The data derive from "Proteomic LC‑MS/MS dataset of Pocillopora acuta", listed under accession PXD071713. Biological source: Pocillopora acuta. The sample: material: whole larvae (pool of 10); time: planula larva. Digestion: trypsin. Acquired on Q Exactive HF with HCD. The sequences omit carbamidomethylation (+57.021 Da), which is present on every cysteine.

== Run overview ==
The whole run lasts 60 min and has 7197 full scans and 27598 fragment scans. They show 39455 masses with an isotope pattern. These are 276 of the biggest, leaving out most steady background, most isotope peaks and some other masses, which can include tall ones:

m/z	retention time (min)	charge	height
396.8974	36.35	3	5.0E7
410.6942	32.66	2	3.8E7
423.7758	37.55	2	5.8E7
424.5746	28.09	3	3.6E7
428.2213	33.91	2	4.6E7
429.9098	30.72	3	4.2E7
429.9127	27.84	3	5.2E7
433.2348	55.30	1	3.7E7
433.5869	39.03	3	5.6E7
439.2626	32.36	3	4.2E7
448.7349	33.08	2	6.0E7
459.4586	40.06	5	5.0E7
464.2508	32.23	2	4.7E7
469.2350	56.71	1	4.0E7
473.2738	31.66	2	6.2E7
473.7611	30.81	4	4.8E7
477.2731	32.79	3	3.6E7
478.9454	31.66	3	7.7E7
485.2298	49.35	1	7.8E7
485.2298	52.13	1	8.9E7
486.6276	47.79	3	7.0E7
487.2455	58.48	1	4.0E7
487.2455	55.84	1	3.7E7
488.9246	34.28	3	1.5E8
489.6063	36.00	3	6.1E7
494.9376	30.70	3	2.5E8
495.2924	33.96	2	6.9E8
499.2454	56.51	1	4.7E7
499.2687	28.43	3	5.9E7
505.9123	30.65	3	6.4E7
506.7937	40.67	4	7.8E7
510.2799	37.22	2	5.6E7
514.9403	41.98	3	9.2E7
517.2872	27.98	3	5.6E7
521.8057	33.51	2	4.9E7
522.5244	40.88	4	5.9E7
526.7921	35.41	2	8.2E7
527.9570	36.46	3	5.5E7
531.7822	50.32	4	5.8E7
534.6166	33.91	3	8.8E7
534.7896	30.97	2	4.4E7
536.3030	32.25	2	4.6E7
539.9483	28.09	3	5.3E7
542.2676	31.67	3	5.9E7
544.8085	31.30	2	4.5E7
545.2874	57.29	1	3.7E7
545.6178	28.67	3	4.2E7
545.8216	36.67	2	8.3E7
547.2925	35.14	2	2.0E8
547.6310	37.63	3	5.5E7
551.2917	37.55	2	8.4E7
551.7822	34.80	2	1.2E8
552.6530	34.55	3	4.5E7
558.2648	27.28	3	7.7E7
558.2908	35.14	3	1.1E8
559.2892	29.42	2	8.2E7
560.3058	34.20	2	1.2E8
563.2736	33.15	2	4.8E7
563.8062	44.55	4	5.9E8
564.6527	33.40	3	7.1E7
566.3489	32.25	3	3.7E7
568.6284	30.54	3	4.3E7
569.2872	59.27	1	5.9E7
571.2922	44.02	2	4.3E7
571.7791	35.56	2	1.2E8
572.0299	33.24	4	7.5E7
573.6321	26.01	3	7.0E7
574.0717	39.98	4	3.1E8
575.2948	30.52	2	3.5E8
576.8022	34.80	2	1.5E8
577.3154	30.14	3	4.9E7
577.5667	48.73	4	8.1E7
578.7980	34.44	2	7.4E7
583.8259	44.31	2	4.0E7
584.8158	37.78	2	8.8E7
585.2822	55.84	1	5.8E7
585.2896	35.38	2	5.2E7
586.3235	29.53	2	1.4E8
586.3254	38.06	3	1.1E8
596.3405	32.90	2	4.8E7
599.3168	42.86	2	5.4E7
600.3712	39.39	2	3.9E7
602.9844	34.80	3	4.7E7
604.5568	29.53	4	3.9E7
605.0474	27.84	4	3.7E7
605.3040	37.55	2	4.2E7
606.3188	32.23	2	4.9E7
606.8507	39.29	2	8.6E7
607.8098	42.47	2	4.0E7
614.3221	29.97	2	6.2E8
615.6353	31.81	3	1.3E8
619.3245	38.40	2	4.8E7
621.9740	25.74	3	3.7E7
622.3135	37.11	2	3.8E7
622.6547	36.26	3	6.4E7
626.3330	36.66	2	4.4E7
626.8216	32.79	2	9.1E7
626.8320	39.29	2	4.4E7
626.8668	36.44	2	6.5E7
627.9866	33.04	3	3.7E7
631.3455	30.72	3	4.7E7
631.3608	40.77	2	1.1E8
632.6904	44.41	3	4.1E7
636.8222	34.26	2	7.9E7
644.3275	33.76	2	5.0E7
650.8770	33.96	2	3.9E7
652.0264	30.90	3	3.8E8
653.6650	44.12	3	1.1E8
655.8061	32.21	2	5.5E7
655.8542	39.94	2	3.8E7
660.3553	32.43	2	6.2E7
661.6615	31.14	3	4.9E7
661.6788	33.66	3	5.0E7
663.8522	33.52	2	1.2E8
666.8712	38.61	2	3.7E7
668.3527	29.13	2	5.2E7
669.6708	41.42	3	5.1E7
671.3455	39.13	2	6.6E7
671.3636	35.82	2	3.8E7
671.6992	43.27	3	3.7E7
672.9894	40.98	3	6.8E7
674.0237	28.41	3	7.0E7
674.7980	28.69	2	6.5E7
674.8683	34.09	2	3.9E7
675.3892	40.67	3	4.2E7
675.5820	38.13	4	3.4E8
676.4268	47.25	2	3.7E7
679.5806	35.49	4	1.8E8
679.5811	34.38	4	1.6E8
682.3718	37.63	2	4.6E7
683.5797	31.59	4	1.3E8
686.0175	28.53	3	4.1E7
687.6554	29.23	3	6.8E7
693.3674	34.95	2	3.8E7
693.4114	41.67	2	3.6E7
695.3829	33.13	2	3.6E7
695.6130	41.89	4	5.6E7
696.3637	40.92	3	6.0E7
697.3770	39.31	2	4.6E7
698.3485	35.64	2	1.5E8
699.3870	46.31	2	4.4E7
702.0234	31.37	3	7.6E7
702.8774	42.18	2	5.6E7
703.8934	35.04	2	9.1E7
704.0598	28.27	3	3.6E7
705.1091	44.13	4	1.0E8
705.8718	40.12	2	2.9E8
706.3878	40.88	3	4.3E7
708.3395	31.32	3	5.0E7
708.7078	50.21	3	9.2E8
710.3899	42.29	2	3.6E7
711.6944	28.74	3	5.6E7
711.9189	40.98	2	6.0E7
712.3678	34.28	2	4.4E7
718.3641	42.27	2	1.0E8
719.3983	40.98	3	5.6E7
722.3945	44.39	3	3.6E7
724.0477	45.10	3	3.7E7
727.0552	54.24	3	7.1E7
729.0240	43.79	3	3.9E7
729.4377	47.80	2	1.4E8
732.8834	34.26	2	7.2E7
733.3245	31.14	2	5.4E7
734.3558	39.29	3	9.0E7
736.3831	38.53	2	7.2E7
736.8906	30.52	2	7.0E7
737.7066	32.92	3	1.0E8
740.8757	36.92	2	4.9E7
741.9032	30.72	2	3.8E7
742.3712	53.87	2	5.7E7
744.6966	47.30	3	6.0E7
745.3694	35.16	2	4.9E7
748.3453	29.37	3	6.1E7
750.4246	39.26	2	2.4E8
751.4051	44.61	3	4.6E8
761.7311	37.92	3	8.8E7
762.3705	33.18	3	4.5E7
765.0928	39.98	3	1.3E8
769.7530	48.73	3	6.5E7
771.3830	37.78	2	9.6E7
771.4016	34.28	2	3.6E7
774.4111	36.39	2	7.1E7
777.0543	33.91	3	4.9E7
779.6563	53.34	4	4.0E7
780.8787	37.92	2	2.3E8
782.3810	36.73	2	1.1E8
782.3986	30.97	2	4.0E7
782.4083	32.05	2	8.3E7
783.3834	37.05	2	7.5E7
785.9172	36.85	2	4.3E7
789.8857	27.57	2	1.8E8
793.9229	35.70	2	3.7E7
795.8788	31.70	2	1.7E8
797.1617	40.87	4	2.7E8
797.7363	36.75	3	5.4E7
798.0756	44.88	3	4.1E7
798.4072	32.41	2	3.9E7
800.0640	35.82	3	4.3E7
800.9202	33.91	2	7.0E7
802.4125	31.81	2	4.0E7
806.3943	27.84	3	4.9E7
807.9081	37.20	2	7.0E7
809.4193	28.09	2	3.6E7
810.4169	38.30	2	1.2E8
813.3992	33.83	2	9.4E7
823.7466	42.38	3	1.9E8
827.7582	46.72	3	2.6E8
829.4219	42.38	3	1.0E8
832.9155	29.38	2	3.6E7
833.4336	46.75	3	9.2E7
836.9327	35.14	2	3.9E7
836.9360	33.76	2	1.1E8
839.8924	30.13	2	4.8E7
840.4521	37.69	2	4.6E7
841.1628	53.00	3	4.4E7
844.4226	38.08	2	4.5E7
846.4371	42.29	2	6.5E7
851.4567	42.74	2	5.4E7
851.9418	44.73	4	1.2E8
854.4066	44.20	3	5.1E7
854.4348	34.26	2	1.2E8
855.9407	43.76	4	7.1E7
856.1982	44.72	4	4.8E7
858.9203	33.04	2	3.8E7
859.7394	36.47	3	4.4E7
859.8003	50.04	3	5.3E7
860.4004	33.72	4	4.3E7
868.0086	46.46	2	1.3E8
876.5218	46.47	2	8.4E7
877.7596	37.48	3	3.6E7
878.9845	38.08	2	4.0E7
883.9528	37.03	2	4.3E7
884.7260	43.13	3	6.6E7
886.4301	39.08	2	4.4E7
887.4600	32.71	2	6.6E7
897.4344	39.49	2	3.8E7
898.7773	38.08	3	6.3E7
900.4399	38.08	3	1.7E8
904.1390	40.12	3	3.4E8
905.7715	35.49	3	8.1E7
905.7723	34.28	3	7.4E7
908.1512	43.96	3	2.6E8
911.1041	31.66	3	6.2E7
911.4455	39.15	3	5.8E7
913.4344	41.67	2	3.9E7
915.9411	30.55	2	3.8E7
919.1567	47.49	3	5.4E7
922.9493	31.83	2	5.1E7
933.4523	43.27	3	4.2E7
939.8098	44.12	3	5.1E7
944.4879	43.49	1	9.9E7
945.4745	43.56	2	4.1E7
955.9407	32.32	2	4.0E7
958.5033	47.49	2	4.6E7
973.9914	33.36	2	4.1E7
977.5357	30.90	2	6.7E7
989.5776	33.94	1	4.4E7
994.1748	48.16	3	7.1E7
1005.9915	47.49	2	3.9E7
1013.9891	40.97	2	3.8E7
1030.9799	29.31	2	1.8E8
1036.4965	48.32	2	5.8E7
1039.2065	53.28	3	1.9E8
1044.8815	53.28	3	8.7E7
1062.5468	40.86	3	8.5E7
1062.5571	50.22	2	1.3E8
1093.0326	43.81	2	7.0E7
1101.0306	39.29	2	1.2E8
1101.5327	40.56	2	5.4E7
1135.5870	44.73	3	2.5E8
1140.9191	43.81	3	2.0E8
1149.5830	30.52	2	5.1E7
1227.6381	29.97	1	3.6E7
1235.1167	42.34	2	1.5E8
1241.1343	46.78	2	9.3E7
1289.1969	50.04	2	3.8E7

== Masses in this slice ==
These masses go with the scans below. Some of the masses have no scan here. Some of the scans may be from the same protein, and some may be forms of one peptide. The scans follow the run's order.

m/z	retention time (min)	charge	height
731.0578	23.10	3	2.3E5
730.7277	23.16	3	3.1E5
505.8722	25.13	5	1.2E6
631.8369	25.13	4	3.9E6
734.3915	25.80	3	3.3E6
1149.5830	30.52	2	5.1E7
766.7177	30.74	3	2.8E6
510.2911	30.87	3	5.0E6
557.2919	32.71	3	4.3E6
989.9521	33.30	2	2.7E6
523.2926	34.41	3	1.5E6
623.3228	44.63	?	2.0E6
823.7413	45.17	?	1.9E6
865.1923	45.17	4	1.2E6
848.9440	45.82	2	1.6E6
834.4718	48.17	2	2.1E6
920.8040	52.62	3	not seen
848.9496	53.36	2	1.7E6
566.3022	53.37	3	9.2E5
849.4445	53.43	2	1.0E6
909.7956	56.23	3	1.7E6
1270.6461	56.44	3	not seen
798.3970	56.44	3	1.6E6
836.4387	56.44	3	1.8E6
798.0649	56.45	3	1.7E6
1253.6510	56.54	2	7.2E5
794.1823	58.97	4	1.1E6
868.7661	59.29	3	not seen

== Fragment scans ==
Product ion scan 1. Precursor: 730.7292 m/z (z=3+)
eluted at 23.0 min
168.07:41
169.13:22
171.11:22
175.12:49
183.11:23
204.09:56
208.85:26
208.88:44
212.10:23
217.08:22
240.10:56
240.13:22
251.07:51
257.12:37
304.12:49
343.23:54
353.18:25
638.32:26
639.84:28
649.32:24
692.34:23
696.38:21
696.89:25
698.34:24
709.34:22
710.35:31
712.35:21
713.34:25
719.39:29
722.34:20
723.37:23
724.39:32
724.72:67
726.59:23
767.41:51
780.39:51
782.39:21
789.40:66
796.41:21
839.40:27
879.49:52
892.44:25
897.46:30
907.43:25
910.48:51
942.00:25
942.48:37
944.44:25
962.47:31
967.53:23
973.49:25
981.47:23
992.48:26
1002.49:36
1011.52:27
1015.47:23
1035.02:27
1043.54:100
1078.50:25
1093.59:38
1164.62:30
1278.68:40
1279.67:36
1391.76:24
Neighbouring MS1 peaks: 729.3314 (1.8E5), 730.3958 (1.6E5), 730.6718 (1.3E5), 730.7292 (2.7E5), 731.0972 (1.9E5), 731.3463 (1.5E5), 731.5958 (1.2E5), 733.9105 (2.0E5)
Peptide matches: {"QQLGTQAALNADVAAHEKPVK as its M+1 isotope": "90%"}
Source protein: Dystonin (pdam_00009389, A0A3M6TLA7, Pocillopora damicornis)
Peak labels:
| m/z | ion |
|---|---|
| 343.23 | y3 +PVK |
| 879.49 | y8 |
| 1093.59 | y10 +DV |
| 1164.62 | y11 +A |
| 1278.68 | y12 +N |
| 639.84 | y12(2+) |
| 1391.76 | y13 +L |
| 696.38 | y13(2+) |
| 767.41 | y15(2+) +AA |
| 910.48 | y18(2+) +GTQ |
| 257.12 | b2 +QQ |
| 240.10 | b2-NH3 |
| 353.18 | b3-NH3 |
| 638.32 | b6-H2O |
| 710.35 | b7-NH3 |
| 780.39 | b8-H2O |
| 724.39 | prec-H2O(3+) |
| 724.72 | prec-NH3(3+) |

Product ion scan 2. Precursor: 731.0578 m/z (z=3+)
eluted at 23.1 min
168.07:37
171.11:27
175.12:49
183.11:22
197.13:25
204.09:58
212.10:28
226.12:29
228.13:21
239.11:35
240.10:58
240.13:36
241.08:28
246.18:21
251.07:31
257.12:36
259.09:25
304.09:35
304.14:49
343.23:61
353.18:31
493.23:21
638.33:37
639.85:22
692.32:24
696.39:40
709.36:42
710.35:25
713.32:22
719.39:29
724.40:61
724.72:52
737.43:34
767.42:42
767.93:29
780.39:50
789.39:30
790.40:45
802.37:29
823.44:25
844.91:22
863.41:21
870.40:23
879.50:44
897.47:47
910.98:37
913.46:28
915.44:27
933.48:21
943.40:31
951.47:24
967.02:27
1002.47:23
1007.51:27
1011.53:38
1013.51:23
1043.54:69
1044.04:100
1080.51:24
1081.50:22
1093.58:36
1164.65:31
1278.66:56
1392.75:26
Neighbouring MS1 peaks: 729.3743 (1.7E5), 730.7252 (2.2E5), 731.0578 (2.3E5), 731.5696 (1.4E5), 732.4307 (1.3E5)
Peptide matches: {"QQLGTQAALNADVAAHEKPVK as its M+2 isotope": "99%"}
Source protein: Dystonin (pdam_00009389, A0A3M6TLA7, Pocillopora damicornis)
Peak labels:
| m/z | ion |
|---|---|
| 246.18 | y2 +VK |
| 343.23 | y3 +P |
| 737.43 | y6 +HEK |
| 879.50 | y8 +AA |
| 1093.58 | y10 +DV |
| 1164.65 | y11 +A |
| 1278.66 | y12 +N |
| 639.85 | y12(2+) |
| 696.39 | y13(2+) +L |
| 767.42 | y15(2+) +AA |
| 967.02 | y19(2+) |
| 257.12 | b2 +QQ |
| 239.11 | b2-H2O |
| 240.10 | b2-NH3 |
| 353.18 | b3-NH3 |
| 638.33 | b6-H2O |
| 709.36 | b7-H2O |
| 710.35 | b7-NH3 |
| 780.39 | b8-H2O |
| 1007.51 | b10-H2O |
| 1013.51 | b20-NH3(2+) |
| 724.40 | prec-H2O(3+) |
| 724.72 | prec-NH3(3+) |

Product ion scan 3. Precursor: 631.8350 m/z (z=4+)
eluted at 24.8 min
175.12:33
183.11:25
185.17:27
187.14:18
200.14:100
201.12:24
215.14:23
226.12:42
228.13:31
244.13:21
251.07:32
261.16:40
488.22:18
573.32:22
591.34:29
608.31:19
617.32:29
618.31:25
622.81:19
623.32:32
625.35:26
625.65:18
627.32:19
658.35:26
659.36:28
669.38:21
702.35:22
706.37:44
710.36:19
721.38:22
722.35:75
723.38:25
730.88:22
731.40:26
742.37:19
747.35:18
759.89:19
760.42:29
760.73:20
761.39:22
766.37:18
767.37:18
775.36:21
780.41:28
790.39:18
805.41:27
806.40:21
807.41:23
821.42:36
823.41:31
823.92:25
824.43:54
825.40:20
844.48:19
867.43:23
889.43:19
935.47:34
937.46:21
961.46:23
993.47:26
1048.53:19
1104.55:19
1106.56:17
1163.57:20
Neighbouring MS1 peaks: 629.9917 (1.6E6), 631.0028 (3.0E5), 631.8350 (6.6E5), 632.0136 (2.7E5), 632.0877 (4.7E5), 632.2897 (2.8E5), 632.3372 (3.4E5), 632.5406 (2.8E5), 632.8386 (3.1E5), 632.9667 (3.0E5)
Peptide matches: {"NLQSEHHEVLGVSAGGQHTALLVK": "60%"}
Source protein: RCC1-like domain-containing protein (pdam_00002896, A0A3M6U8Y9, Pocillopora damicornis), if the peptide is right
Peak labels:
| m/z | ion |
|---|---|
| 591.34 | y12(2+) |
| 669.38 | y14(2+) +GV |
| 228.13 | b2 +NL |
| 488.22 | b8(2+) |
| 622.81 | b11(2+) +VLG |
| 742.37 | b14-H2O(2+) |
| 200.14 | a2 |
| 627.32 | prec-H2O(4+) |

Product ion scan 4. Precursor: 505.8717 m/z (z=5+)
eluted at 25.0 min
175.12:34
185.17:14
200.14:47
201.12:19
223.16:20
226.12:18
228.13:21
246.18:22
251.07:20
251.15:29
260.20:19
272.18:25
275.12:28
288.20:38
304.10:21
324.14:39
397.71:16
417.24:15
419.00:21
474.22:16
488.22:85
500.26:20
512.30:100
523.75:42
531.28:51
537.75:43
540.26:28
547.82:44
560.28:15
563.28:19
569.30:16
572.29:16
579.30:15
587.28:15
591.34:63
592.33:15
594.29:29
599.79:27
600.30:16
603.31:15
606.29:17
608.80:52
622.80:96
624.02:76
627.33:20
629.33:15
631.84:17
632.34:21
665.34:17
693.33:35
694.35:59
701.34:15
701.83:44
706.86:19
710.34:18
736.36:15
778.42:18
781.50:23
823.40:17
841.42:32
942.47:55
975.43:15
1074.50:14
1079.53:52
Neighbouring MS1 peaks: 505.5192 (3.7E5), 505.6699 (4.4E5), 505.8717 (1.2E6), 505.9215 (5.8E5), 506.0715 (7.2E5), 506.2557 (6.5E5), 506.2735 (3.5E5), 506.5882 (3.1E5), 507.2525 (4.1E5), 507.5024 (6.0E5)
Peptide matches: {"NLQSEHHEVLGVSAGGQHTALLVK as its M+1 isotope": "90%"}
Source protein: RCC1-like domain-containing protein (pdam_00002896, A0A3M6U8Y9, Pocillopora damicornis)
Peak labels:
| m/z | ion |
|---|---|
| 246.18 | y2 +VK |
| 781.50 | y7 |
| 512.30 | y10(2+) +GGQ |
| 547.82 | y11(2+) +A |
| 591.34 | y12(2+) +S |
| 228.13 | b2 +NL |
| 975.43 | b8 |
| 488.22 | b8(2+) |
| 1074.50 | b9 +V |
| 537.75 | b9(2+) |
| 594.29 | b10(2+) +L |
| 622.80 | b11(2+) +G |
| 706.86 | b13-H2O(2+) |
| 200.14 | a2 |
| 631.84 | prec(4+) |

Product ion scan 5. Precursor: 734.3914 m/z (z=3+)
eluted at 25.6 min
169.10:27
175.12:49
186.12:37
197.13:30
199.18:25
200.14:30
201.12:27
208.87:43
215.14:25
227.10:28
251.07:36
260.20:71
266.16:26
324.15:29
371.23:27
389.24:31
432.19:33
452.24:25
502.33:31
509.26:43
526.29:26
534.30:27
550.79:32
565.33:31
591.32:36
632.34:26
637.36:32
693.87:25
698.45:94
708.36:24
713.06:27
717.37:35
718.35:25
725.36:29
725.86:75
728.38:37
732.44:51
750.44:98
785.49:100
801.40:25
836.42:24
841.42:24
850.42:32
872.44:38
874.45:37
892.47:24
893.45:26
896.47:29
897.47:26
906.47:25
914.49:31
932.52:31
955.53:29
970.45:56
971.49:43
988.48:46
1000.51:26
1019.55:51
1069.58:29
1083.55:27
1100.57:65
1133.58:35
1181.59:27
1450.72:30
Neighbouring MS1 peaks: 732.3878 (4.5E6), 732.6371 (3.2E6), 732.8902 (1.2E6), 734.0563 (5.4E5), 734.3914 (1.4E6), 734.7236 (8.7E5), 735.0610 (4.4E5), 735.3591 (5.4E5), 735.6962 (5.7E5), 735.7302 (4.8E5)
Peptide matches: {"KLAAVNTESVSPEELTQQQK as its M+1 isotope": "45%"}
Source protein: Dystonin (pdam_00009389, A0A3M6TLA7, Pocillopora damicornis), if the peptide is right
Peak labels:
| m/z | ion |
|---|---|
| 632.34 | y5 |
| 874.45 | y7 +EL |
| 1100.57 | y9 +PE |
| 550.79 | y9(2+) |
| 914.49 | b9 |
| 728.38 | b14(2+) |
| 850.42 | y15-H2O(2+) |
| 971.49 | y18-NH3(2+) |
| 896.47 | b9-H2O |
| 897.47 | b9-NH3 |
| 1083.55 | b11-NH3 |

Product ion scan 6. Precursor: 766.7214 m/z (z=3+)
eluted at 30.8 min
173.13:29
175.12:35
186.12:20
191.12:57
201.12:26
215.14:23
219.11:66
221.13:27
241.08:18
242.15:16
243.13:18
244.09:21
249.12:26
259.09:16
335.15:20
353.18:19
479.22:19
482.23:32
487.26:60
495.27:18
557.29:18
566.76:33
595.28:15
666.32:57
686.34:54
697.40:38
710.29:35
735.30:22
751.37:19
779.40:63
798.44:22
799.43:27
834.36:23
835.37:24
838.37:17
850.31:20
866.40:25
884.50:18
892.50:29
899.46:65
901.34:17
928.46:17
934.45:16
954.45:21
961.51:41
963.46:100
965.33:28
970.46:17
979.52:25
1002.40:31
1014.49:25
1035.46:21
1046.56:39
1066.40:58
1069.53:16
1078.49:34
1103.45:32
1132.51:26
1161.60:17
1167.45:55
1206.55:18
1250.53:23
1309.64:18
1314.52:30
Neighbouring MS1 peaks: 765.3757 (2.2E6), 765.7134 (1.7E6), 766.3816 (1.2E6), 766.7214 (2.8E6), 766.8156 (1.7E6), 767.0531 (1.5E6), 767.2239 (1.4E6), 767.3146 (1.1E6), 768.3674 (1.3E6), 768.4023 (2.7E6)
Peptide matches: {"AHVTGEALLSLQDPSTDM(ox)AAVR": "90%"}
Source protein: Dystonin (pdam_00009389, A0A3M6TLA7, Pocillopora damicornis)
Peak labels:
| m/z | ion |
|---|---|
| 175.12 | y1 +R |
| 866.40 | y8 |
| 963.46 | y9 +P |
| 482.23 | y9(2+) |
| 1078.49 | y10 +D |
| 1206.55 | y11 +Q |
| 595.28 | b6 |
| 666.32 | b7 +A |
| 779.40 | b8 +L |
| 892.50 | b9 +L |
| 979.52 | b10 +S |
| 899.46 | y9-CH4SO |
| 1014.49 | y10-CH4SO |
| 751.37 | y14-H2O(2+) |
| 961.51 | b10-H2O |
| 242.15 | int AAV |
Apparently also in the isolation window: FAFTTDDYDM(ox)YK, charge 2, m/z 766.81; its peaks: b2 219.11, y5 735.30, y8 1066.40, y9 1167.45, y10 1314.52

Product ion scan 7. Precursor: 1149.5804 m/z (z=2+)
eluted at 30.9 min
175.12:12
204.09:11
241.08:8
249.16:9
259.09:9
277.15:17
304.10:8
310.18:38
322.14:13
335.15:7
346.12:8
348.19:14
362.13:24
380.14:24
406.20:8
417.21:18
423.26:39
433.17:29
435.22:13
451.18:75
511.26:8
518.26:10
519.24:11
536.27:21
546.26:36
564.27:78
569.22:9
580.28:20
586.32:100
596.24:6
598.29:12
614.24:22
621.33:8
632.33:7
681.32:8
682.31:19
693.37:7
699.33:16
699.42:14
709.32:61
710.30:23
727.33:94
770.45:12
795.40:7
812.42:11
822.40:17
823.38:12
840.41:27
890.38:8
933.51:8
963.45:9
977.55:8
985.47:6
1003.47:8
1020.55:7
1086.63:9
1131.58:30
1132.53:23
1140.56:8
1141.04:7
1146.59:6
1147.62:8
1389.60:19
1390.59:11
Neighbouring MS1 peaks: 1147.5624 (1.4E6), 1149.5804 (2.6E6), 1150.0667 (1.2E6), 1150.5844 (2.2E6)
Peptide matches: {"AHVTGEALLSLQDPSTDM(ox)AAVR": "55%", "M(ox)LERECGKVSAASLVAYIER": "10%", "AH(ox)VTGEALLSLQDPSTDMAAVR": "5%"}
Source protein: Dystonin (pdam_00009389, A0A3M6TLA7, Pocillopora damicornis), if the peptide is right
Peak labels for the leading candidate:
| m/z | ion |
|---|---|
| 175.12 | y1 +R |
| 963.45 | y9 |
| 1389.60 | y13-NH3 |
| 1140.56 | prec-H2O(2+) |
| 1141.04 | prec-NH3(2+) |

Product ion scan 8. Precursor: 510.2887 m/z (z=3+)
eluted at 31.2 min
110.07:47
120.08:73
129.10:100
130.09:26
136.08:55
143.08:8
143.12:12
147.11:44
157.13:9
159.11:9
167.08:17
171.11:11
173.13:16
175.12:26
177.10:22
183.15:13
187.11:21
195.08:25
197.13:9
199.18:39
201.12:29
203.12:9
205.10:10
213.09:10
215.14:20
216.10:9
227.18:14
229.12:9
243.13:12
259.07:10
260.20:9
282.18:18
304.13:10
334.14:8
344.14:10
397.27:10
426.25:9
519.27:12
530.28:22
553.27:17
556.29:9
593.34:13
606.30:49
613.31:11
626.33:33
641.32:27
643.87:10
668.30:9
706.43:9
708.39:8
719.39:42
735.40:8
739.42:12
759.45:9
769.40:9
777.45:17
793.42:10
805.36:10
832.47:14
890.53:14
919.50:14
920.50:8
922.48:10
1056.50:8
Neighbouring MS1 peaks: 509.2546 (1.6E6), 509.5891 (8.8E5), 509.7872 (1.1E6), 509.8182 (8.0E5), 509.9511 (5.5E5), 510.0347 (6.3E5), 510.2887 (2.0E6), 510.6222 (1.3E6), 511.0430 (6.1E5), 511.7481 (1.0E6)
Peptide matches: {"IIEIHEEYAALVK as its M+1 isotope": "70%"}
Source protein: Dystonin (pdam_00009389, A0A3M6TLA7, Pocillopora damicornis), if the peptide is right
Peak labels:
| m/z | ion |
|---|---|
| 147.11 | y1 +K |
| 922.48 | y8 |
| 530.28 | y9(2+) +H |
| 227.18 | b2 +II |
| 735.40 | b6 |
| 129.10 | y1-H2O |
| 130.09 | y1-NH3 |
| 199.18 | a2 |
| 110.07 | immonium H |
| 136.08 | immonium Y |

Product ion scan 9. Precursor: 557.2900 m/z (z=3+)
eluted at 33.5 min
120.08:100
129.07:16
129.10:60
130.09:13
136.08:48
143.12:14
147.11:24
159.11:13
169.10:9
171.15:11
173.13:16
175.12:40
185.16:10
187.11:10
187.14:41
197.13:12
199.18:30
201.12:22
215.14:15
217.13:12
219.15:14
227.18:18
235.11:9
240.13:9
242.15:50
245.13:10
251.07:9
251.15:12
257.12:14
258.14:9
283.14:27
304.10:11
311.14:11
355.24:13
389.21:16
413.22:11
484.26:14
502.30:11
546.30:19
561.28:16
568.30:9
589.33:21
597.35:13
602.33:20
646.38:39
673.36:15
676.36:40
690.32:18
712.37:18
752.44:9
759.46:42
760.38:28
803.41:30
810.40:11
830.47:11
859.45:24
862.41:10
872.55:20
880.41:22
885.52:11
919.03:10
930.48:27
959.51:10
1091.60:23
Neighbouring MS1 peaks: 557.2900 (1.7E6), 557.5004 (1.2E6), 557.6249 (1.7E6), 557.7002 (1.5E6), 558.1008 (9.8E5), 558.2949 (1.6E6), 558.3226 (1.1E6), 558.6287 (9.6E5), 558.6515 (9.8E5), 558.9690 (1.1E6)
Peptide matches: {"EVNHVTEALSSIVDR as its M+1 isotope": "90%"}
Source protein: Dystonin (pdam_00009389, A0A3M6TLA7, Pocillopora damicornis)
Peak labels:
| m/z | ion |
|---|---|
| 175.12 | y1 +R |
| 502.30 | y4 +IVD |
| 589.33 | y5 +S |
| 676.36 | y6 +S |
| 880.41 | b8 |
| 561.28 | b5-H2O |
| 862.41 | b8-H2O |
| 201.12 | a2 |

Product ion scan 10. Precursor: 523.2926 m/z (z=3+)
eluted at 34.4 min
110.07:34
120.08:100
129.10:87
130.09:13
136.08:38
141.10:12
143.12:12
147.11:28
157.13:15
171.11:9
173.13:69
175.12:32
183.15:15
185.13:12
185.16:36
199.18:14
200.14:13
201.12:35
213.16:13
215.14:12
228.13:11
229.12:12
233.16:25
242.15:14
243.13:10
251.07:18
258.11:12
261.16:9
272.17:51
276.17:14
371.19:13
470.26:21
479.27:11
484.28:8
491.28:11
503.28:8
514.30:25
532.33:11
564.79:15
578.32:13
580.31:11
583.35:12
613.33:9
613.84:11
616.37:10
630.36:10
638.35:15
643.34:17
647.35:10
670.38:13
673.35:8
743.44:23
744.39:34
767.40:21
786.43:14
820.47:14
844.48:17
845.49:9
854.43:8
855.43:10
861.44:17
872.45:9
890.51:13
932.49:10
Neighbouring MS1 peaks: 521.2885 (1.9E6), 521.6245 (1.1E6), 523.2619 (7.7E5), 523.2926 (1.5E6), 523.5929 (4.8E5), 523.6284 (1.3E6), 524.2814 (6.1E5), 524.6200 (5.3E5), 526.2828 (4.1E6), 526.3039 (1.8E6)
Peptide matches: {"VIQEILQTEIEPR": "99%"}
Source protein: Dystonin (pdam_00009389, A0A3M6TLA7, Pocillopora damicornis)
Peak labels:
| m/z | ion |
|---|---|
| 175.12 | y1 +R |
| 272.17 | y2 +P |
| 514.30 | y4 +IE |
| 643.34 | y5 +E |
| 744.39 | y6 +T |
| 872.45 | y7 +Q |
| 213.16 | b2 +VI |
| 470.26 | b4 +QE |
| 583.35 | b5 +I |
| 854.43 | y7-H2O |
| 855.43 | y7-NH3 |
| 185.16 | a2 |
| 371.19 | int IQE |
| 484.28 | int IQEI |

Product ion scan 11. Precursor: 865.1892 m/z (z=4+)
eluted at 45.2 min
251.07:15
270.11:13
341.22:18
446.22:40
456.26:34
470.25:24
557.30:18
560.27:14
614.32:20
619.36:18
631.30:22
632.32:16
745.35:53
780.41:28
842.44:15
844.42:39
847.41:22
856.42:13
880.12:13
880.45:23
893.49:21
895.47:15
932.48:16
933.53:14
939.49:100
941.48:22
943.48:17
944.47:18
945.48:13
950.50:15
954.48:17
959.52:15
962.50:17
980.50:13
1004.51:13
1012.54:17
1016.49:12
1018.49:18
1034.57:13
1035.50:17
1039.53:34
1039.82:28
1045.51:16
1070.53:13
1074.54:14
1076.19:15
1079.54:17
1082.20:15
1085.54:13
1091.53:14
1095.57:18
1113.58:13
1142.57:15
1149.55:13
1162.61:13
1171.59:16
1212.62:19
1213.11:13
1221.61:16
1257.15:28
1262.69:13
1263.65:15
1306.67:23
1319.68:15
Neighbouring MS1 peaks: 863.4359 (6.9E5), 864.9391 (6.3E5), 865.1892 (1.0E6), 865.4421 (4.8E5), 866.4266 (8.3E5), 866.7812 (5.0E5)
Peptide matches: {"VLQSEFDPEKEMVEEIRPLATAVVNANPDSK as its M+2 isotope": "90%"}
Source protein: Dystonin (pdam_00009389, A0A3M6TLA7, Pocillopora damicornis)
Peak labels:
| m/z | ion |
|---|---|
| 446.22 | y4 |
| 560.27 | y5 +N |
| 631.30 | y6 +A |
| 745.35 | y7 +N |
| 844.42 | y8 +V |
| 943.48 | y9 +V |
| 962.50 | y18(2+) |
| 341.22 | b3 +VLQ |
| 557.30 | b5 +SE |
| 1221.61 | b21(2+) |
| 1257.15 | b22(2+) +A |
| 1306.67 | b23(2+) +V |
| 1070.53 | b18-NH3(2+) |
| 1212.62 | b21-H2O(2+) |
| 1213.11 | b21-NH3(2+) |

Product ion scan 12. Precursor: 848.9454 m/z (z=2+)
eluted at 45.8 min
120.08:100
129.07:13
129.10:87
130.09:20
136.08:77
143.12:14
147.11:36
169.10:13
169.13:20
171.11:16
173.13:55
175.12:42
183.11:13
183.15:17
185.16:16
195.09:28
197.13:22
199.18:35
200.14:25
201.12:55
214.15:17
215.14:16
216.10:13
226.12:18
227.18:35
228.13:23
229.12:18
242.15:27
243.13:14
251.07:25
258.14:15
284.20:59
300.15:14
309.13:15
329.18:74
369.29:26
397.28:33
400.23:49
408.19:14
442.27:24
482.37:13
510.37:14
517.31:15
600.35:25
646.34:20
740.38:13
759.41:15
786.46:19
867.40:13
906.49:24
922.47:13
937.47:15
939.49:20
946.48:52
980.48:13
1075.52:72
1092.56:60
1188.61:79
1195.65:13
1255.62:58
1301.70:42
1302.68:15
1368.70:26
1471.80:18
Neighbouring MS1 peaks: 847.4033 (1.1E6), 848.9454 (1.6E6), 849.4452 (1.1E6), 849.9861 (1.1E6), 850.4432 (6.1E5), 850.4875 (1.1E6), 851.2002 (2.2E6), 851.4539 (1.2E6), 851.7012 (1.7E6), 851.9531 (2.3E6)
Peptide matches: {"SLQLYGEFLEQIEK": "99%"}
Source protein: Dystonin (pdam_00009389, A0A3M6TLA7, Pocillopora damicornis)
Peak labels:
| m/z | ion |
|---|---|
| 147.11 | y1 +K |
| 646.34 | y5 |
| 906.49 | y7 +FL |
| 1092.56 | y9 +GE |
| 1255.62 | y10 +Y |
| 1368.70 | y11 +L |
| 201.12 | b2 +SL |
| 329.18 | b3 +Q |
| 442.27 | b4 +L |
| 129.10 | y1-H2O |
| 130.09 | y1-NH3 |
| 258.14 | y2-H2O |
| 1075.52 | y9-NH3 |
| 183.11 | b2-H2O |
| 173.13 | a2 |
| 120.08 | immonium F |
| 136.08 | immonium Y |
Apparently also in the isolation window: LLGLLLECSVSLPQR, charge 2, m/z 849.49; its peaks: y1 175.12, b2 227.18, b3 284.20, b4 397.28, y3 400.23, b5 510.37, y8 946.48, y10 1188.61, y11 1301.70, y13 1471.80

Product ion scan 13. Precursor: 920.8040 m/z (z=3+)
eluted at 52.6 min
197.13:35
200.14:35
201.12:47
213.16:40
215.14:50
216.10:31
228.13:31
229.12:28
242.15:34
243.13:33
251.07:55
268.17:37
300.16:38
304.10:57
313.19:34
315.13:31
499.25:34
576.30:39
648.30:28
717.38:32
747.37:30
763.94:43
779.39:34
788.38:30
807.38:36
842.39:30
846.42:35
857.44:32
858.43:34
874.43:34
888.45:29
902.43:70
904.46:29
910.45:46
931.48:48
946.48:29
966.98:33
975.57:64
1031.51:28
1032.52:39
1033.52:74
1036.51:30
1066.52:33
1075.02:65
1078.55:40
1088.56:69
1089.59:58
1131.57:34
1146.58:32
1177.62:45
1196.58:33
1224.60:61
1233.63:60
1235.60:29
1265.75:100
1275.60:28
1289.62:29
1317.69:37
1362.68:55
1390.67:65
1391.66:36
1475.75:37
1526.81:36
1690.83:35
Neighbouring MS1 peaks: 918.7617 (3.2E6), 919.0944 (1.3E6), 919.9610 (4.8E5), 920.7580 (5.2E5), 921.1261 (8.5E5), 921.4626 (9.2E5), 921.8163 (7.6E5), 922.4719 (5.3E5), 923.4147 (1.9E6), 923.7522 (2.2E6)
Peptide matches: {"AIQGEISELESQLESLSEQLKDEGK": "90%"}
Source protein: Dystonin (pdam_00009389, A0A3M6TLA7, Pocillopora damicornis)
Peak labels:
| m/z | ion |
|---|---|
| 576.30 | y5 |
| 946.48 | y8 +EQL |
| 1033.52 | y9 +S |
| 1233.63 | y11 +SL |
| 1362.68 | y12 +E |
| 1475.75 | y13 +L |
| 1690.83 | y15 +SQ |
| 910.45 | y16(2+) +E |
| 966.98 | y17(2+) +L |
| 1031.51 | y18(2+) +E |
| 1075.02 | y19(2+) +S |
| 1131.57 | y20(2+) +I |
| 1224.60 | y22(2+) +GE |
| 313.19 | b3 +AIQ |
| 499.25 | b5 +GE |
| 1066.52 | y19-NH3(2+) |
| 300.16 | int GEI |
| 315.13 | int QGE |

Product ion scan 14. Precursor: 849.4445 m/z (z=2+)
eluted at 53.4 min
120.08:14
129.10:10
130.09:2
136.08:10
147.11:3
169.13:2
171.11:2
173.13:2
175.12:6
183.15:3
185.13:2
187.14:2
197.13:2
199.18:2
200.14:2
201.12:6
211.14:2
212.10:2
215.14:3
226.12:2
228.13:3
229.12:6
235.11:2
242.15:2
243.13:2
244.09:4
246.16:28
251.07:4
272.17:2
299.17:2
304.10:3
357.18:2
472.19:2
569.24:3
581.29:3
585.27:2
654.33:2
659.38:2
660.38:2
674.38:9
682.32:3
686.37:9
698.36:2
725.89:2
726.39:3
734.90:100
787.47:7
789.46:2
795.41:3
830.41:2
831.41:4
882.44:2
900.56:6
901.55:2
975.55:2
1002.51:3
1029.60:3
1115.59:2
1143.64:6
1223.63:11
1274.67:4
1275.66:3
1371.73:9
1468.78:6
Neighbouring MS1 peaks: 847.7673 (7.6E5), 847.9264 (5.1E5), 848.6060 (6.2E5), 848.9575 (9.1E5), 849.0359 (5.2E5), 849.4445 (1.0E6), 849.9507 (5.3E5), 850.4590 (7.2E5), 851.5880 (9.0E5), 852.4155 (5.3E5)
Peptide matches: {"VEPPMNELISLLDAR as its M+1 isotope": "90%"}
Source protein: Dystonin (pdam_00009389, A0A3M6TLA7, Pocillopora damicornis)
Peak labels:
| m/z | ion |
|---|---|
| 175.12 | y1 +R |
| 246.16 | y2 +A |
| 674.38 | y6 |
| 787.47 | y7 +I |
| 900.56 | y8 +L |
| 1029.60 | y9 +E |
| 1143.64 | y10 +N |
| 1274.67 | y11 +M |
| 1371.73 | y12 +P |
| 686.37 | y12(2+) |
| 1468.78 | y13 +P |
| 734.90 | y13(2+) |
| 229.12 | b2 +VE |
| 1223.63 | b11 |
| 725.89 | y13-H2O(2+) |
| 726.39 | y13-NH3(2+) |
| 201.12 | a2 |
| 215.14 | int EL-CO |
| 243.13 | int EL |
| 244.09 | int NE |
| 357.18 | int NEL |
| 569.24 | int PPMNE |
| 585.27 | int PMNEL |
| 682.32 | int PPMNEL |
| 698.36 | int PMNELI |

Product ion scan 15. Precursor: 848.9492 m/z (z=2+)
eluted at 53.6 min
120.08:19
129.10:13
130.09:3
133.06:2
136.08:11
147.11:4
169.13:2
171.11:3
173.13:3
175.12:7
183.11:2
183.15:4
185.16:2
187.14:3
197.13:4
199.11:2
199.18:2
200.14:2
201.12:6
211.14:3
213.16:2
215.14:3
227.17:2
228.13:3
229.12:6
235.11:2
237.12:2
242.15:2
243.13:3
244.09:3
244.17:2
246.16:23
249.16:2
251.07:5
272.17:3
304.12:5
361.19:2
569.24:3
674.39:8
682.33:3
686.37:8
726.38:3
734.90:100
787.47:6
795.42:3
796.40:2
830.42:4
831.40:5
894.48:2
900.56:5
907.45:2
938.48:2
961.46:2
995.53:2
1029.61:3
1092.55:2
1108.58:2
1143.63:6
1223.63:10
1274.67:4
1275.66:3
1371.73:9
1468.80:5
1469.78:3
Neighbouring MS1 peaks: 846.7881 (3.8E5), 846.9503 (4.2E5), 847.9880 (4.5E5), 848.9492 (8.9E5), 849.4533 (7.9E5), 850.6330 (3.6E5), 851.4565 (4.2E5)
Peptide matches: {"VEPPMNELISLLDAR": "99%"}
Source protein: Dystonin (pdam_00009389, A0A3M6TLA7, Pocillopora damicornis)
Peak labels:
| m/z | ion |
|---|---|
| 175.12 | y1 +R |
| 246.16 | y2 +A |
| 361.19 | y3 +D |
| 674.39 | y6 +SLL |
| 787.47 | y7 +I |
| 900.56 | y8 +L |
| 1143.63 | y10 +NE |
| 1274.67 | y11 +M |
| 1371.73 | y12 +P |
| 686.37 | y12(2+) |
| 1468.80 | y13 +P |
| 734.90 | y13(2+) |
| 229.12 | b2 +VE |
| 1223.63 | b11 |
| 726.38 | y13-NH3(2+) |
| 1092.55 | b10-H2O |
| 201.12 | a2 |
| 199.18 | int LI-CO |
| 215.14 | int EL-CO |
| 227.17 | int LI |
| 243.13 | int EL |
| 244.09 | int NE |
| 569.24 | int PPMNE |
| 682.33 | int PPMNEL |

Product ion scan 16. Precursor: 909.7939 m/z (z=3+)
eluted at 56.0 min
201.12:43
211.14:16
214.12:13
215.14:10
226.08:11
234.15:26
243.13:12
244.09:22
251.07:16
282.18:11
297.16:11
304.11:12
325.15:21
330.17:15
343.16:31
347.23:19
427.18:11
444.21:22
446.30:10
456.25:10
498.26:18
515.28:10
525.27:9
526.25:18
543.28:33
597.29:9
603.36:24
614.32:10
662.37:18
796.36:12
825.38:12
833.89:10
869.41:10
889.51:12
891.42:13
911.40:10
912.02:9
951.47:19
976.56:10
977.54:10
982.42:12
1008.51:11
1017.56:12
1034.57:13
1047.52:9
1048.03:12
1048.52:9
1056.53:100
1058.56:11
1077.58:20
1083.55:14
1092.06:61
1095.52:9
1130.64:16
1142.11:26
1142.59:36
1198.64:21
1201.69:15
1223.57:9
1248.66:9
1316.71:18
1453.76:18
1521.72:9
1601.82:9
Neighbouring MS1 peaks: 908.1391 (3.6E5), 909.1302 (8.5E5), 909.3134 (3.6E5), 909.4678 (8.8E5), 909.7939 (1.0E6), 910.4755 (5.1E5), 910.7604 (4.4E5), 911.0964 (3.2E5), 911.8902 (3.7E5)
Peptide matches: {"SLENVAPLADDFHDALQNLSEVISK as its M+2 isotope": "99%"}
Source protein: Dystonin (pdam_00009389, A0A3M6TLA7, Pocillopora damicornis)
Peak labels:
| m/z | ion |
|---|---|
| 234.15 | y2 +SK |
| 347.23 | y3 +I |
| 446.30 | y4 +V |
| 662.37 | y6 +SE |
| 889.51 | y8 +NL |
| 1017.56 | y9 +Q |
| 1130.64 | y10 +L |
| 1201.69 | y11 +A |
| 1316.71 | y12 +D |
| 1453.76 | y13 +H |
| 951.47 | y17(2+) |
| 1056.53 | y19(2+) +PL |
| 1092.06 | y20(2+) +A |
| 201.12 | b2 +SL |
| 330.17 | b3 +E |
| 444.21 | b4 +N |
| 543.28 | b5 +V |
| 614.32 | b6 +A |
| 215.14 | y4-NH3(2+) |
| 1047.52 | y19-H2O(2+) |
| 1048.03 | y19-NH3(2+) |
| 1083.55 | y20-NH3(2+) |
| 427.18 | b4-NH3 |
| 525.27 | b5-H2O |
| 526.25 | b5-NH3 |
| 597.29 | b6-NH3 |
| 211.14 | int PL |
| 214.12 | int NV |
| 226.08 | int EN-H2O |
| 243.13 | int LE |
| 244.09 | int EN |
| 325.15 | int ENV-H2O |
| 343.16 | int ENV |

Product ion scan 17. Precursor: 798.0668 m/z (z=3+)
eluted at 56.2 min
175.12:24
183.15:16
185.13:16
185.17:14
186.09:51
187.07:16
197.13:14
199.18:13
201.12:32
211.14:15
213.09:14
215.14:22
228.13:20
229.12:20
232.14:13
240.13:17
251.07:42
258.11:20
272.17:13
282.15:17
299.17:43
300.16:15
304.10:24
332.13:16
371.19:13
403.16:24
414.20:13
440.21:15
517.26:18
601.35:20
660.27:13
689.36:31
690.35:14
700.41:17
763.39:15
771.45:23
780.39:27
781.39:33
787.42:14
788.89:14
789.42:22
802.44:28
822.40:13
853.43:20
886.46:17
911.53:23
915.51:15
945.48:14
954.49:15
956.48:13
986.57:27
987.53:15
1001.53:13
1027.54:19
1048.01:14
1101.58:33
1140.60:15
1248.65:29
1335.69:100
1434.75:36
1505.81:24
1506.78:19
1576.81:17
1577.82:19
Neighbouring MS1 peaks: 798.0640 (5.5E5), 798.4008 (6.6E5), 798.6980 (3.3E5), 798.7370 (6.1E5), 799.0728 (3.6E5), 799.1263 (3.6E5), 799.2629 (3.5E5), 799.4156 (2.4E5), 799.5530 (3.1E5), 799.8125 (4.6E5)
Peptide matches: {"NALDAAMEAAVSFDALLNDANKK": "99%"}
Source protein: Dystonin (pdam_00009389, A0A3M6TLA7, Pocillopora damicornis)
Peak labels:
| m/z | ion |
|---|---|
| 689.36 | y6 |
| 802.44 | y7 +L |
| 915.51 | y8 +L |
| 986.57 | y9 +A |
| 1101.58 | y10 +D |
| 1248.65 | y11 +F |
| 1335.69 | y12 +S |
| 1434.75 | y13 +V |
| 1505.81 | y14 +A |
| 1576.81 | y15 +A |
| 853.43 | y16(2+) +E |
| 954.49 | y18(2+) +AM |
| 186.09 | b2 +NA |
| 299.17 | b3 +L |
| 414.20 | b4 +D |
| 945.48 | y18-H2O(2+) |
| 282.15 | b3-NH3 |
| 258.11 | int DAA |
| 300.16 | int ALD |
| 332.13 | int AME |
| 371.19 | int ALDA |
| 403.16 | int AAME |
| 1577.82 | y15 M+1 |

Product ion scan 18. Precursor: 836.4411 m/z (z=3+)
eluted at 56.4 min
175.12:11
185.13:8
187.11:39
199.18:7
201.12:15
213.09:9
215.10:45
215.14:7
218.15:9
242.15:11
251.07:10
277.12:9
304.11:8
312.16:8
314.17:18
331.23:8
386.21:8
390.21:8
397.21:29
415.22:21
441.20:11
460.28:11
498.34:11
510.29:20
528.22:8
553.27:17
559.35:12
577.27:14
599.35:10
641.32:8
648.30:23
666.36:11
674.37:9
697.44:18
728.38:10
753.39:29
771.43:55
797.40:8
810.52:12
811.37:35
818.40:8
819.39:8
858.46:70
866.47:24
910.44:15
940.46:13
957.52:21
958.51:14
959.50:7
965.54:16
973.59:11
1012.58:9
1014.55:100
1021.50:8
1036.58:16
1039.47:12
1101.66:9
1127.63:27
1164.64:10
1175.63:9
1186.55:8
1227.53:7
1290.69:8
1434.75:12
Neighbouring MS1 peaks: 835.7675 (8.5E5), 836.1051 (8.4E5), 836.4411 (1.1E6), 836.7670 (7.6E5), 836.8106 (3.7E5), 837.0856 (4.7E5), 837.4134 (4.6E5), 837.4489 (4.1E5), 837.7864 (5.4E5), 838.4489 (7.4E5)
Peptide matches: {"DVVTLAETELGSYLGVSPDVEIAK as its M+2 isotope": "99%"}
Source protein: Dystonin (pdam_00009389, A0A3M6TLA7, Pocillopora damicornis)
Peak labels:
| m/z | ion |
|---|---|
| 218.15 | y2 +AK |
| 331.23 | y3 +I |
| 460.28 | y4 +E |
| 559.35 | y5 +V |
| 674.37 | y6 +D |
| 771.43 | y7 +P |
| 386.21 | y7(2+) |
| 858.46 | y8 +S |
| 957.52 | y9 +V |
| 1014.55 | y10 +G |
| 1127.63 | y11 +L |
| 1290.69 | y12 +Y |
| 1434.75 | y14 +GS |
| 215.10 | b2 +DV |
| 314.17 | b3 +V |
| 415.22 | b4 +T |
| 599.35 | b6 +LA |
| 728.38 | b7 +E |
| 201.12 | y2-NH3 |
| 397.21 | b4-H2O |
| 510.29 | b5-H2O |
| 940.46 | b9-H2O |
| 187.11 | a2 |
| 185.13 | int LA |
| 213.09 | int PD |
| 215.14 | int TL |
| 312.16 | int PDV |
| 441.20 | int PDVE |

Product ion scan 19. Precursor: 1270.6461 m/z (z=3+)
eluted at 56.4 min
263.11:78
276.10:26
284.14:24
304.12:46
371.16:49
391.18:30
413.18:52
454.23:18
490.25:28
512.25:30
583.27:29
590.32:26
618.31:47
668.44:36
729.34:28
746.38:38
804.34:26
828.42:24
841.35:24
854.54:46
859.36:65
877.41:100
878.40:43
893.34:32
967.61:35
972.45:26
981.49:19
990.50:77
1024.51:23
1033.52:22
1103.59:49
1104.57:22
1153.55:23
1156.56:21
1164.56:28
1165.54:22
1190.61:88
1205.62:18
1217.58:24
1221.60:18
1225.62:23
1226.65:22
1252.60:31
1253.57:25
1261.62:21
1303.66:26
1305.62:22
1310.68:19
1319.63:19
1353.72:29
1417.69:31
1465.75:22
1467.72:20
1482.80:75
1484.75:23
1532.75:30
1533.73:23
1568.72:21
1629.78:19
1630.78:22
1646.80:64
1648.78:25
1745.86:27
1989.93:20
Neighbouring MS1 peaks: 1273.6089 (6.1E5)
Peptide matches: {"KIEALLSVLEEQEPELNEVNDNLSLLMQQVDEK": "90%"}
Source protein: Dystonin (pdam_00009389, A0A3M6TLA7, Pocillopora damicornis)
Peak labels:
| m/z | ion |
|---|---|
| 391.18 | y3 +DEK |
| 490.25 | y4 +V |
| 618.31 | y5 +Q |
| 746.38 | y6 +Q |
| 877.41 | y7 +M |
| 990.50 | y8 +L |
| 1103.59 | y9 +L |
| 1190.61 | y10 +S |
| 1532.75 | y13 +DNL |
| 1646.80 | y14 +N |
| 1745.86 | y15 +V |
| 1164.56 | y20(2+) |
| 668.44 | b6 |
| 854.54 | b8 +SV |
| 967.61 | b9 +L |
| 1482.80 | b13 |
| 1310.68 | b23(2+) |
| 729.34 | y6-NH3 |
| 1629.78 | y14-NH3 |
| 1024.51 | b18-NH3(2+) |
| 454.23 | int PELN |
| 583.27 | int PELNE |
| 1630.78 | y14-NH3 M+1 |

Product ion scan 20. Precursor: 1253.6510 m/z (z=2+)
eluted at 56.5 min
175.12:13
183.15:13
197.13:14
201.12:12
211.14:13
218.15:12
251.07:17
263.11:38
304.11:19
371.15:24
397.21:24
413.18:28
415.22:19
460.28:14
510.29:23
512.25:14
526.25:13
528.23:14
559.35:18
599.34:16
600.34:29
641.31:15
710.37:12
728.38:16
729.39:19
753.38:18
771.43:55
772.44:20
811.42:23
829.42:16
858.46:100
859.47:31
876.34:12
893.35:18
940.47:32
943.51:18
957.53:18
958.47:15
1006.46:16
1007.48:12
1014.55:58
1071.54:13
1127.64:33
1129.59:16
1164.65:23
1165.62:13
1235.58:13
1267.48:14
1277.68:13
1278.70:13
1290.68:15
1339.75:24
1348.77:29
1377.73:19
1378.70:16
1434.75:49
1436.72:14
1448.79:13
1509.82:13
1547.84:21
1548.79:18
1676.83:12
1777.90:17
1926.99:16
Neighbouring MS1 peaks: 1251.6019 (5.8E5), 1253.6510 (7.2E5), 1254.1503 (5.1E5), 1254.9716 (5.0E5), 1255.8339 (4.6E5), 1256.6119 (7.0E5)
Peptide matches: {"DVVTLAETELGSYLGVSPDVEIAK as its M+1 isotope": "99%"}
Source protein: Dystonin (pdam_00009389, A0A3M6TLA7, Pocillopora damicornis)
Peak labels:
| m/z | ion |
|---|---|
| 218.15 | y2 +AK |
| 460.28 | y4 +EI |
| 559.35 | y5 +V |
| 771.43 | y7 +PD |
| 858.46 | y8 +S |
| 957.53 | y9 +V |
| 1014.55 | y10 +G |
| 1127.64 | y11 +L |
| 1290.68 | y12 +Y |
| 1377.73 | y13 +S |
| 1434.75 | y14 +G |
| 1547.84 | y15 +L |
| 1777.90 | y17 +TE |
| 415.22 | b4 |
| 599.34 | b6 +LA |
| 728.38 | b7 +E |
| 829.42 | b8 +T |
| 958.47 | b9 +E |
| 1071.54 | b10 +L |
| 1378.70 | b13 +GSY |
| 1548.79 | b15 +LG |
| 201.12 | y2-NH3 |
| 397.21 | b4-H2O |
| 510.29 | b5-H2O |
| 710.37 | b7-H2O |
| 811.42 | b8-H2O |
| 940.47 | b9-H2O |
| 600.34 | b6 M+1 |

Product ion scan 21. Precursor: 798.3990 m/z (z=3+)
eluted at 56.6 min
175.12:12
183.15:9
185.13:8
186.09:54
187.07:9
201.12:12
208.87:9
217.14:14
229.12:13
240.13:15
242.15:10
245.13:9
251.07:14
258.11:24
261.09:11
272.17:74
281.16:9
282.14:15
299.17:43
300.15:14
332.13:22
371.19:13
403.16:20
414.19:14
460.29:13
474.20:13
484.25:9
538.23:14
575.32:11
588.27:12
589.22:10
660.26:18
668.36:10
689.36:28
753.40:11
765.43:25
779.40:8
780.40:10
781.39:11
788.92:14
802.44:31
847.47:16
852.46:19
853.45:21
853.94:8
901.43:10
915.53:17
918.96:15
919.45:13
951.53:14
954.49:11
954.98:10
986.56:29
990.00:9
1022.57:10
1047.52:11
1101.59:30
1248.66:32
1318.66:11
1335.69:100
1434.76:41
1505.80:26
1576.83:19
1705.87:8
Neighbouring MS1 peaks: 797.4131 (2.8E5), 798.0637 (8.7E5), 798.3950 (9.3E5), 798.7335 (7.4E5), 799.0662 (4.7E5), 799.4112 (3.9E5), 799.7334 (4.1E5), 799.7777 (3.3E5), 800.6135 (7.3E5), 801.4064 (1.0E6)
Peptide matches: {"NALDAAMEAAVSFDALLNDANKK as its M+1 isotope": "99%"}
Source protein: Dystonin (pdam_00009389, A0A3M6TLA7, Pocillopora damicornis)
Peak labels:
| m/z | ion |
|---|---|
| 460.29 | y4 |
| 575.32 | y5 +D |
| 689.36 | y6 +N |
| 802.44 | y7 +L |
| 915.53 | y8 +L |
| 986.56 | y9 +A |
| 1101.59 | y10 +D |
| 1248.66 | y11 +F |
| 1335.69 | y12 +S |
| 668.36 | y12(2+) |
| 1434.76 | y13 +V |
| 1505.80 | y14 +A |
| 753.40 | y14(2+) |
| 1576.83 | y15 +A |
| 788.92 | y15(2+) |
| 1705.87 | y16 +E |
| 918.96 | y17(2+) +M |
| 954.49 | y18(2+) +A |
| 990.00 | y19(2+) +A |
| 1047.52 | y20(2+) +D |
| 186.09 | b2 +NA |
| 299.17 | b3 +L |
| 414.19 | b4 +D |
| 1318.66 | y12-NH3 |
| 780.40 | y15-NH3(2+) |
| 281.16 | b3-H2O |
| 282.14 | b3-NH3 |
| 185.13 | int AL |
| 187.07 | int DA |
| 201.12 | int LD-CO |
| 229.12 | int LD |
| 242.15 | int AAV |
| 258.11 | int DAA |
| 261.09 | int ME |
| 332.13 | int AME |
| 371.19 | int ALDA |
| 403.16 | int AAME |

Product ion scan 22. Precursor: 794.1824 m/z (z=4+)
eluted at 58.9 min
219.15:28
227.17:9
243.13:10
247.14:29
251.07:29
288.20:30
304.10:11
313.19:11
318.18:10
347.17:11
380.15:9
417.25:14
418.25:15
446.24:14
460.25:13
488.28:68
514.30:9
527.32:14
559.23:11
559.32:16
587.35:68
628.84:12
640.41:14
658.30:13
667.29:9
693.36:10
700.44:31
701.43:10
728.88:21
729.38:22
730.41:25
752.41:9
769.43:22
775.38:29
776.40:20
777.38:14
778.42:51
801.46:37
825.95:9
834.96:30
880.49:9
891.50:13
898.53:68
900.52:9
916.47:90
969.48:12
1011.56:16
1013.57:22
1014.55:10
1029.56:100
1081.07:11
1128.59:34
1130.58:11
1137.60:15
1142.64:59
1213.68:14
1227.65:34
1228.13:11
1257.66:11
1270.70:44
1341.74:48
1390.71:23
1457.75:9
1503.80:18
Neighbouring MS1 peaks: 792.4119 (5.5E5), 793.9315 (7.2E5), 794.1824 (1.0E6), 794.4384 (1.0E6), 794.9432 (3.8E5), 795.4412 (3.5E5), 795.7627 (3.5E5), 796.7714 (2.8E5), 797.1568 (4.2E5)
Peptide matches: {"AKLDVLEEITDYLIVAEKDDPTLVAELR as its M+2 isotope": "99%"}
Source protein: Dystonin (pdam_00009389, A0A3M6TLA7, Pocillopora damicornis)
Peak labels:
| m/z | ion |
|---|---|
| 288.20 | y2 +LR |
| 417.25 | y3 +E |
| 488.28 | y4 +A |
| 587.35 | y5 +V |
| 700.44 | y6 +L |
| 898.53 | y8 +PT |
| 1013.57 | y9 +D |
| 1128.59 | y10 +D |
| 628.84 | y11(2+) +K |
| 693.36 | y12(2+) +E |
| 728.88 | y13(2+) +A |
| 778.42 | y14(2+) +V |
| 834.96 | y15(2+) +I |
| 891.50 | y16(2+) +L |
| 1081.07 | y19(2+) +TDY |
| 527.32 | b5 |
| 640.41 | b6 +L |
| 769.43 | b7 +E |
| 1011.56 | b9 +EI |
| 1227.65 | b11 +TD |
| 1390.71 | b12 +Y |
| 1503.80 | b13 +L |
| 752.41 | b13(2+) |
| 1137.60 | b20(2+) |
| 825.95 | y15-H2O(2+) |
| 1257.66 | y22-H2O(2+) |
| 880.49 | b8-H2O |
| 1228.13 | b22-NH3(2+) |
| 227.17 | int LI |
| 243.13 | int LE |
| 380.15 | int TDY |
| 729.38 | y13(2+) M+1 |

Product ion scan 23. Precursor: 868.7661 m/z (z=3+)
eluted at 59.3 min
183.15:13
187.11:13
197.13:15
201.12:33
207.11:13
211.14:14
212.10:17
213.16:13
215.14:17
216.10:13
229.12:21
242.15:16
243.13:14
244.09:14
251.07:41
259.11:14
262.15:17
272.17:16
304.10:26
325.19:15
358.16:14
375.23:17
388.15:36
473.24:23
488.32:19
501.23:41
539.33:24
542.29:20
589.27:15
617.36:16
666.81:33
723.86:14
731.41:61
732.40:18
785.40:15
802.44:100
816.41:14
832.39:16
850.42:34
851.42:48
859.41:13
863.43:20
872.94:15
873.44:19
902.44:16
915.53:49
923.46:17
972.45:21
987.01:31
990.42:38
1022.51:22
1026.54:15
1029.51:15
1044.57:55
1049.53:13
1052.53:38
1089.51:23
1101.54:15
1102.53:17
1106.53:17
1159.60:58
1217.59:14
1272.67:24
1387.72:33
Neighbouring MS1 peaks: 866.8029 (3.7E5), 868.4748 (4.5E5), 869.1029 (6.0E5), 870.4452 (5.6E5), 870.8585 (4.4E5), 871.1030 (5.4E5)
Peptide matches: {"(pyro)-QFEIMKDDVKDLDELANELISR": "99%"}
Source protein: Dystonin (pdam_00009389, A0A3M6TLA7, Pocillopora damicornis)
Peak labels:
| m/z | ion |
|---|---|
| 262.15 | y2 +SR |
| 375.23 | y3 +I |
| 488.32 | y4 +L |
| 617.36 | y5 +E |
| 731.41 | y6 +N |
| 802.44 | y7 +A |
| 915.53 | y8 +L |
| 1044.57 | y9 +E |
| 1159.60 | y10 +D |
| 1272.67 | y11 +L |
| 1387.72 | y12 +D |
| 987.01 | y17(2+) |
| 1052.53 | y18(2+) +M |
| 259.11 | b2 +(pyro)-QF |
| 388.15 | b3 +E |
| 501.23 | b4 +I |
| 990.42 | b8 |
| 1217.59 | b10 +VK |
| 666.81 | b11(2+) +D |
| 1026.54 | y9-H2O |
| 1106.53 | b19-H2O(2+) |
| 473.24 | a4 |
| 201.12 | int IS |
| 215.14 | int EI-CO |
| 216.10 | int NE-CO |
| 229.12 | int DL |
| 243.13 | int EI |
| 244.09 | int NE |
| 358.16 | int LDE |

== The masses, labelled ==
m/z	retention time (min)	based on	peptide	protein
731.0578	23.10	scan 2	QQLGTQAALNADVAAHEKPVK as its M+2 isotope	Dystonin (A0A3M6TLA7)
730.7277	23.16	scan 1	QQLGTQAALNADVAAHEKPVK as its M+1 isotope	Dystonin (A0A3M6TLA7)
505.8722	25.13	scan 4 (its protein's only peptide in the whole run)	NLQSEHHEVLGVSAGGQHTALLVK as its M+1 isotope	RCC1-like domain-containing protein (A0A3M6U8Y9) (rests on one peptide)
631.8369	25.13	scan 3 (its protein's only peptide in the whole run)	NLQSEHHEVLGVSAGGQHTALLVK (uncertain)	RCC1-like domain-containing protein (A0A3M6U8Y9), if the peptide is right (rests on one peptide)
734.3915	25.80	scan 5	KLAAVNTESVSPEELTQQQK as its M+1 isotope (only a guess)	Dystonin (A0A3M6TLA7), if the peptide is right
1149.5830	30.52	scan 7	AHVTGEALLSLQDPSTDM(ox)AAVR (uncertain)	Dystonin (A0A3M6TLA7), if the peptide is right
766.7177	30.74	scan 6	AHVTGEALLSLQDPSTDM(ox)AAVR	Dystonin (A0A3M6TLA7)
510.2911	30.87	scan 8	IIEIHEEYAALVK as its M+1 isotope (uncertain)	Dystonin (A0A3M6TLA7), if the peptide is right
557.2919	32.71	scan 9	EVNHVTEALSSIVDR as its M+1 isotope	Dystonin (A0A3M6TLA7)
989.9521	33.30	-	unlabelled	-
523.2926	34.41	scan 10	VIQEILQTEIEPR	Dystonin (A0A3M6TLA7)
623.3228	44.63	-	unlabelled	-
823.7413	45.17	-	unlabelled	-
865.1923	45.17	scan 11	VLQSEFDPEKEMVEEIRPLATAVVNANPDSK as its M+2 isotope	Dystonin (A0A3M6TLA7)
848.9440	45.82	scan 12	SLQLYGEFLEQIEK	Dystonin (A0A3M6TLA7)
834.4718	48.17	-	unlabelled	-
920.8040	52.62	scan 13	AIQGEISELESQLESLSEQLKDEGK	Dystonin (A0A3M6TLA7)
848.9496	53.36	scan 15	VEPPMNELISLLDAR	Dystonin (A0A3M6TLA7)
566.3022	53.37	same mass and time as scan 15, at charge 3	VEPPMNELISLLDAR	Dystonin (A0A3M6TLA7)
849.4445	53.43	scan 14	VEPPMNELISLLDAR as its M+1 isotope	Dystonin (A0A3M6TLA7)
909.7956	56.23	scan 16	SLENVAPLADDFHDALQNLSEVISK as its M+2 isotope	Dystonin (A0A3M6TLA7)
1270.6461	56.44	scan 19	KIEALLSVLEEQEPELNEVNDNLSLLMQQVDEK	Dystonin (A0A3M6TLA7)
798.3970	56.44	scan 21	NALDAAMEAAVSFDALLNDANKK as its M+1 isotope	Dystonin (A0A3M6TLA7)
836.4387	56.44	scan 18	DVVTLAETELGSYLGVSPDVEIAK as its M+2 isotope	Dystonin (A0A3M6TLA7)
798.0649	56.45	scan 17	NALDAAMEAAVSFDALLNDANKK	Dystonin (A0A3M6TLA7)
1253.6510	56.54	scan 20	DVVTLAETELGSYLGVSPDVEIAK as its M+1 isotope	Dystonin (A0A3M6TLA7)
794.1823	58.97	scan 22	AKLDVLEEITDYLIVAEKDDPTLVAELR as its M+2 isotope	Dystonin (A0A3M6TLA7)
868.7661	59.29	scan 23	(pyro)-QFEIMKDDVKDLDELANELISR	Dystonin (A0A3M6TLA7)

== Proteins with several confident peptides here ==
- Scans 1, 2, 6, 9, 10, 11, 12, 13, 14, 15, 16, 17, 18, 19, 20, 21, 22 and 23: 14 peptides of Dystonin (pdam_00009389, A0A3M6TLA7, Pocillopora damicornis). These scans cover residues 1189-1201, 3074-3088, 3095-3119, 3158-3179, 3465-3488, 4905-4932, 5234-5258, 5514-5527, 5604-5618, 6548-6569, 8086-8118, 10234-10256, 10493-10513 and 10715-10745 of its 12268 residues. Scans 5, 7 and 8 may belong here too.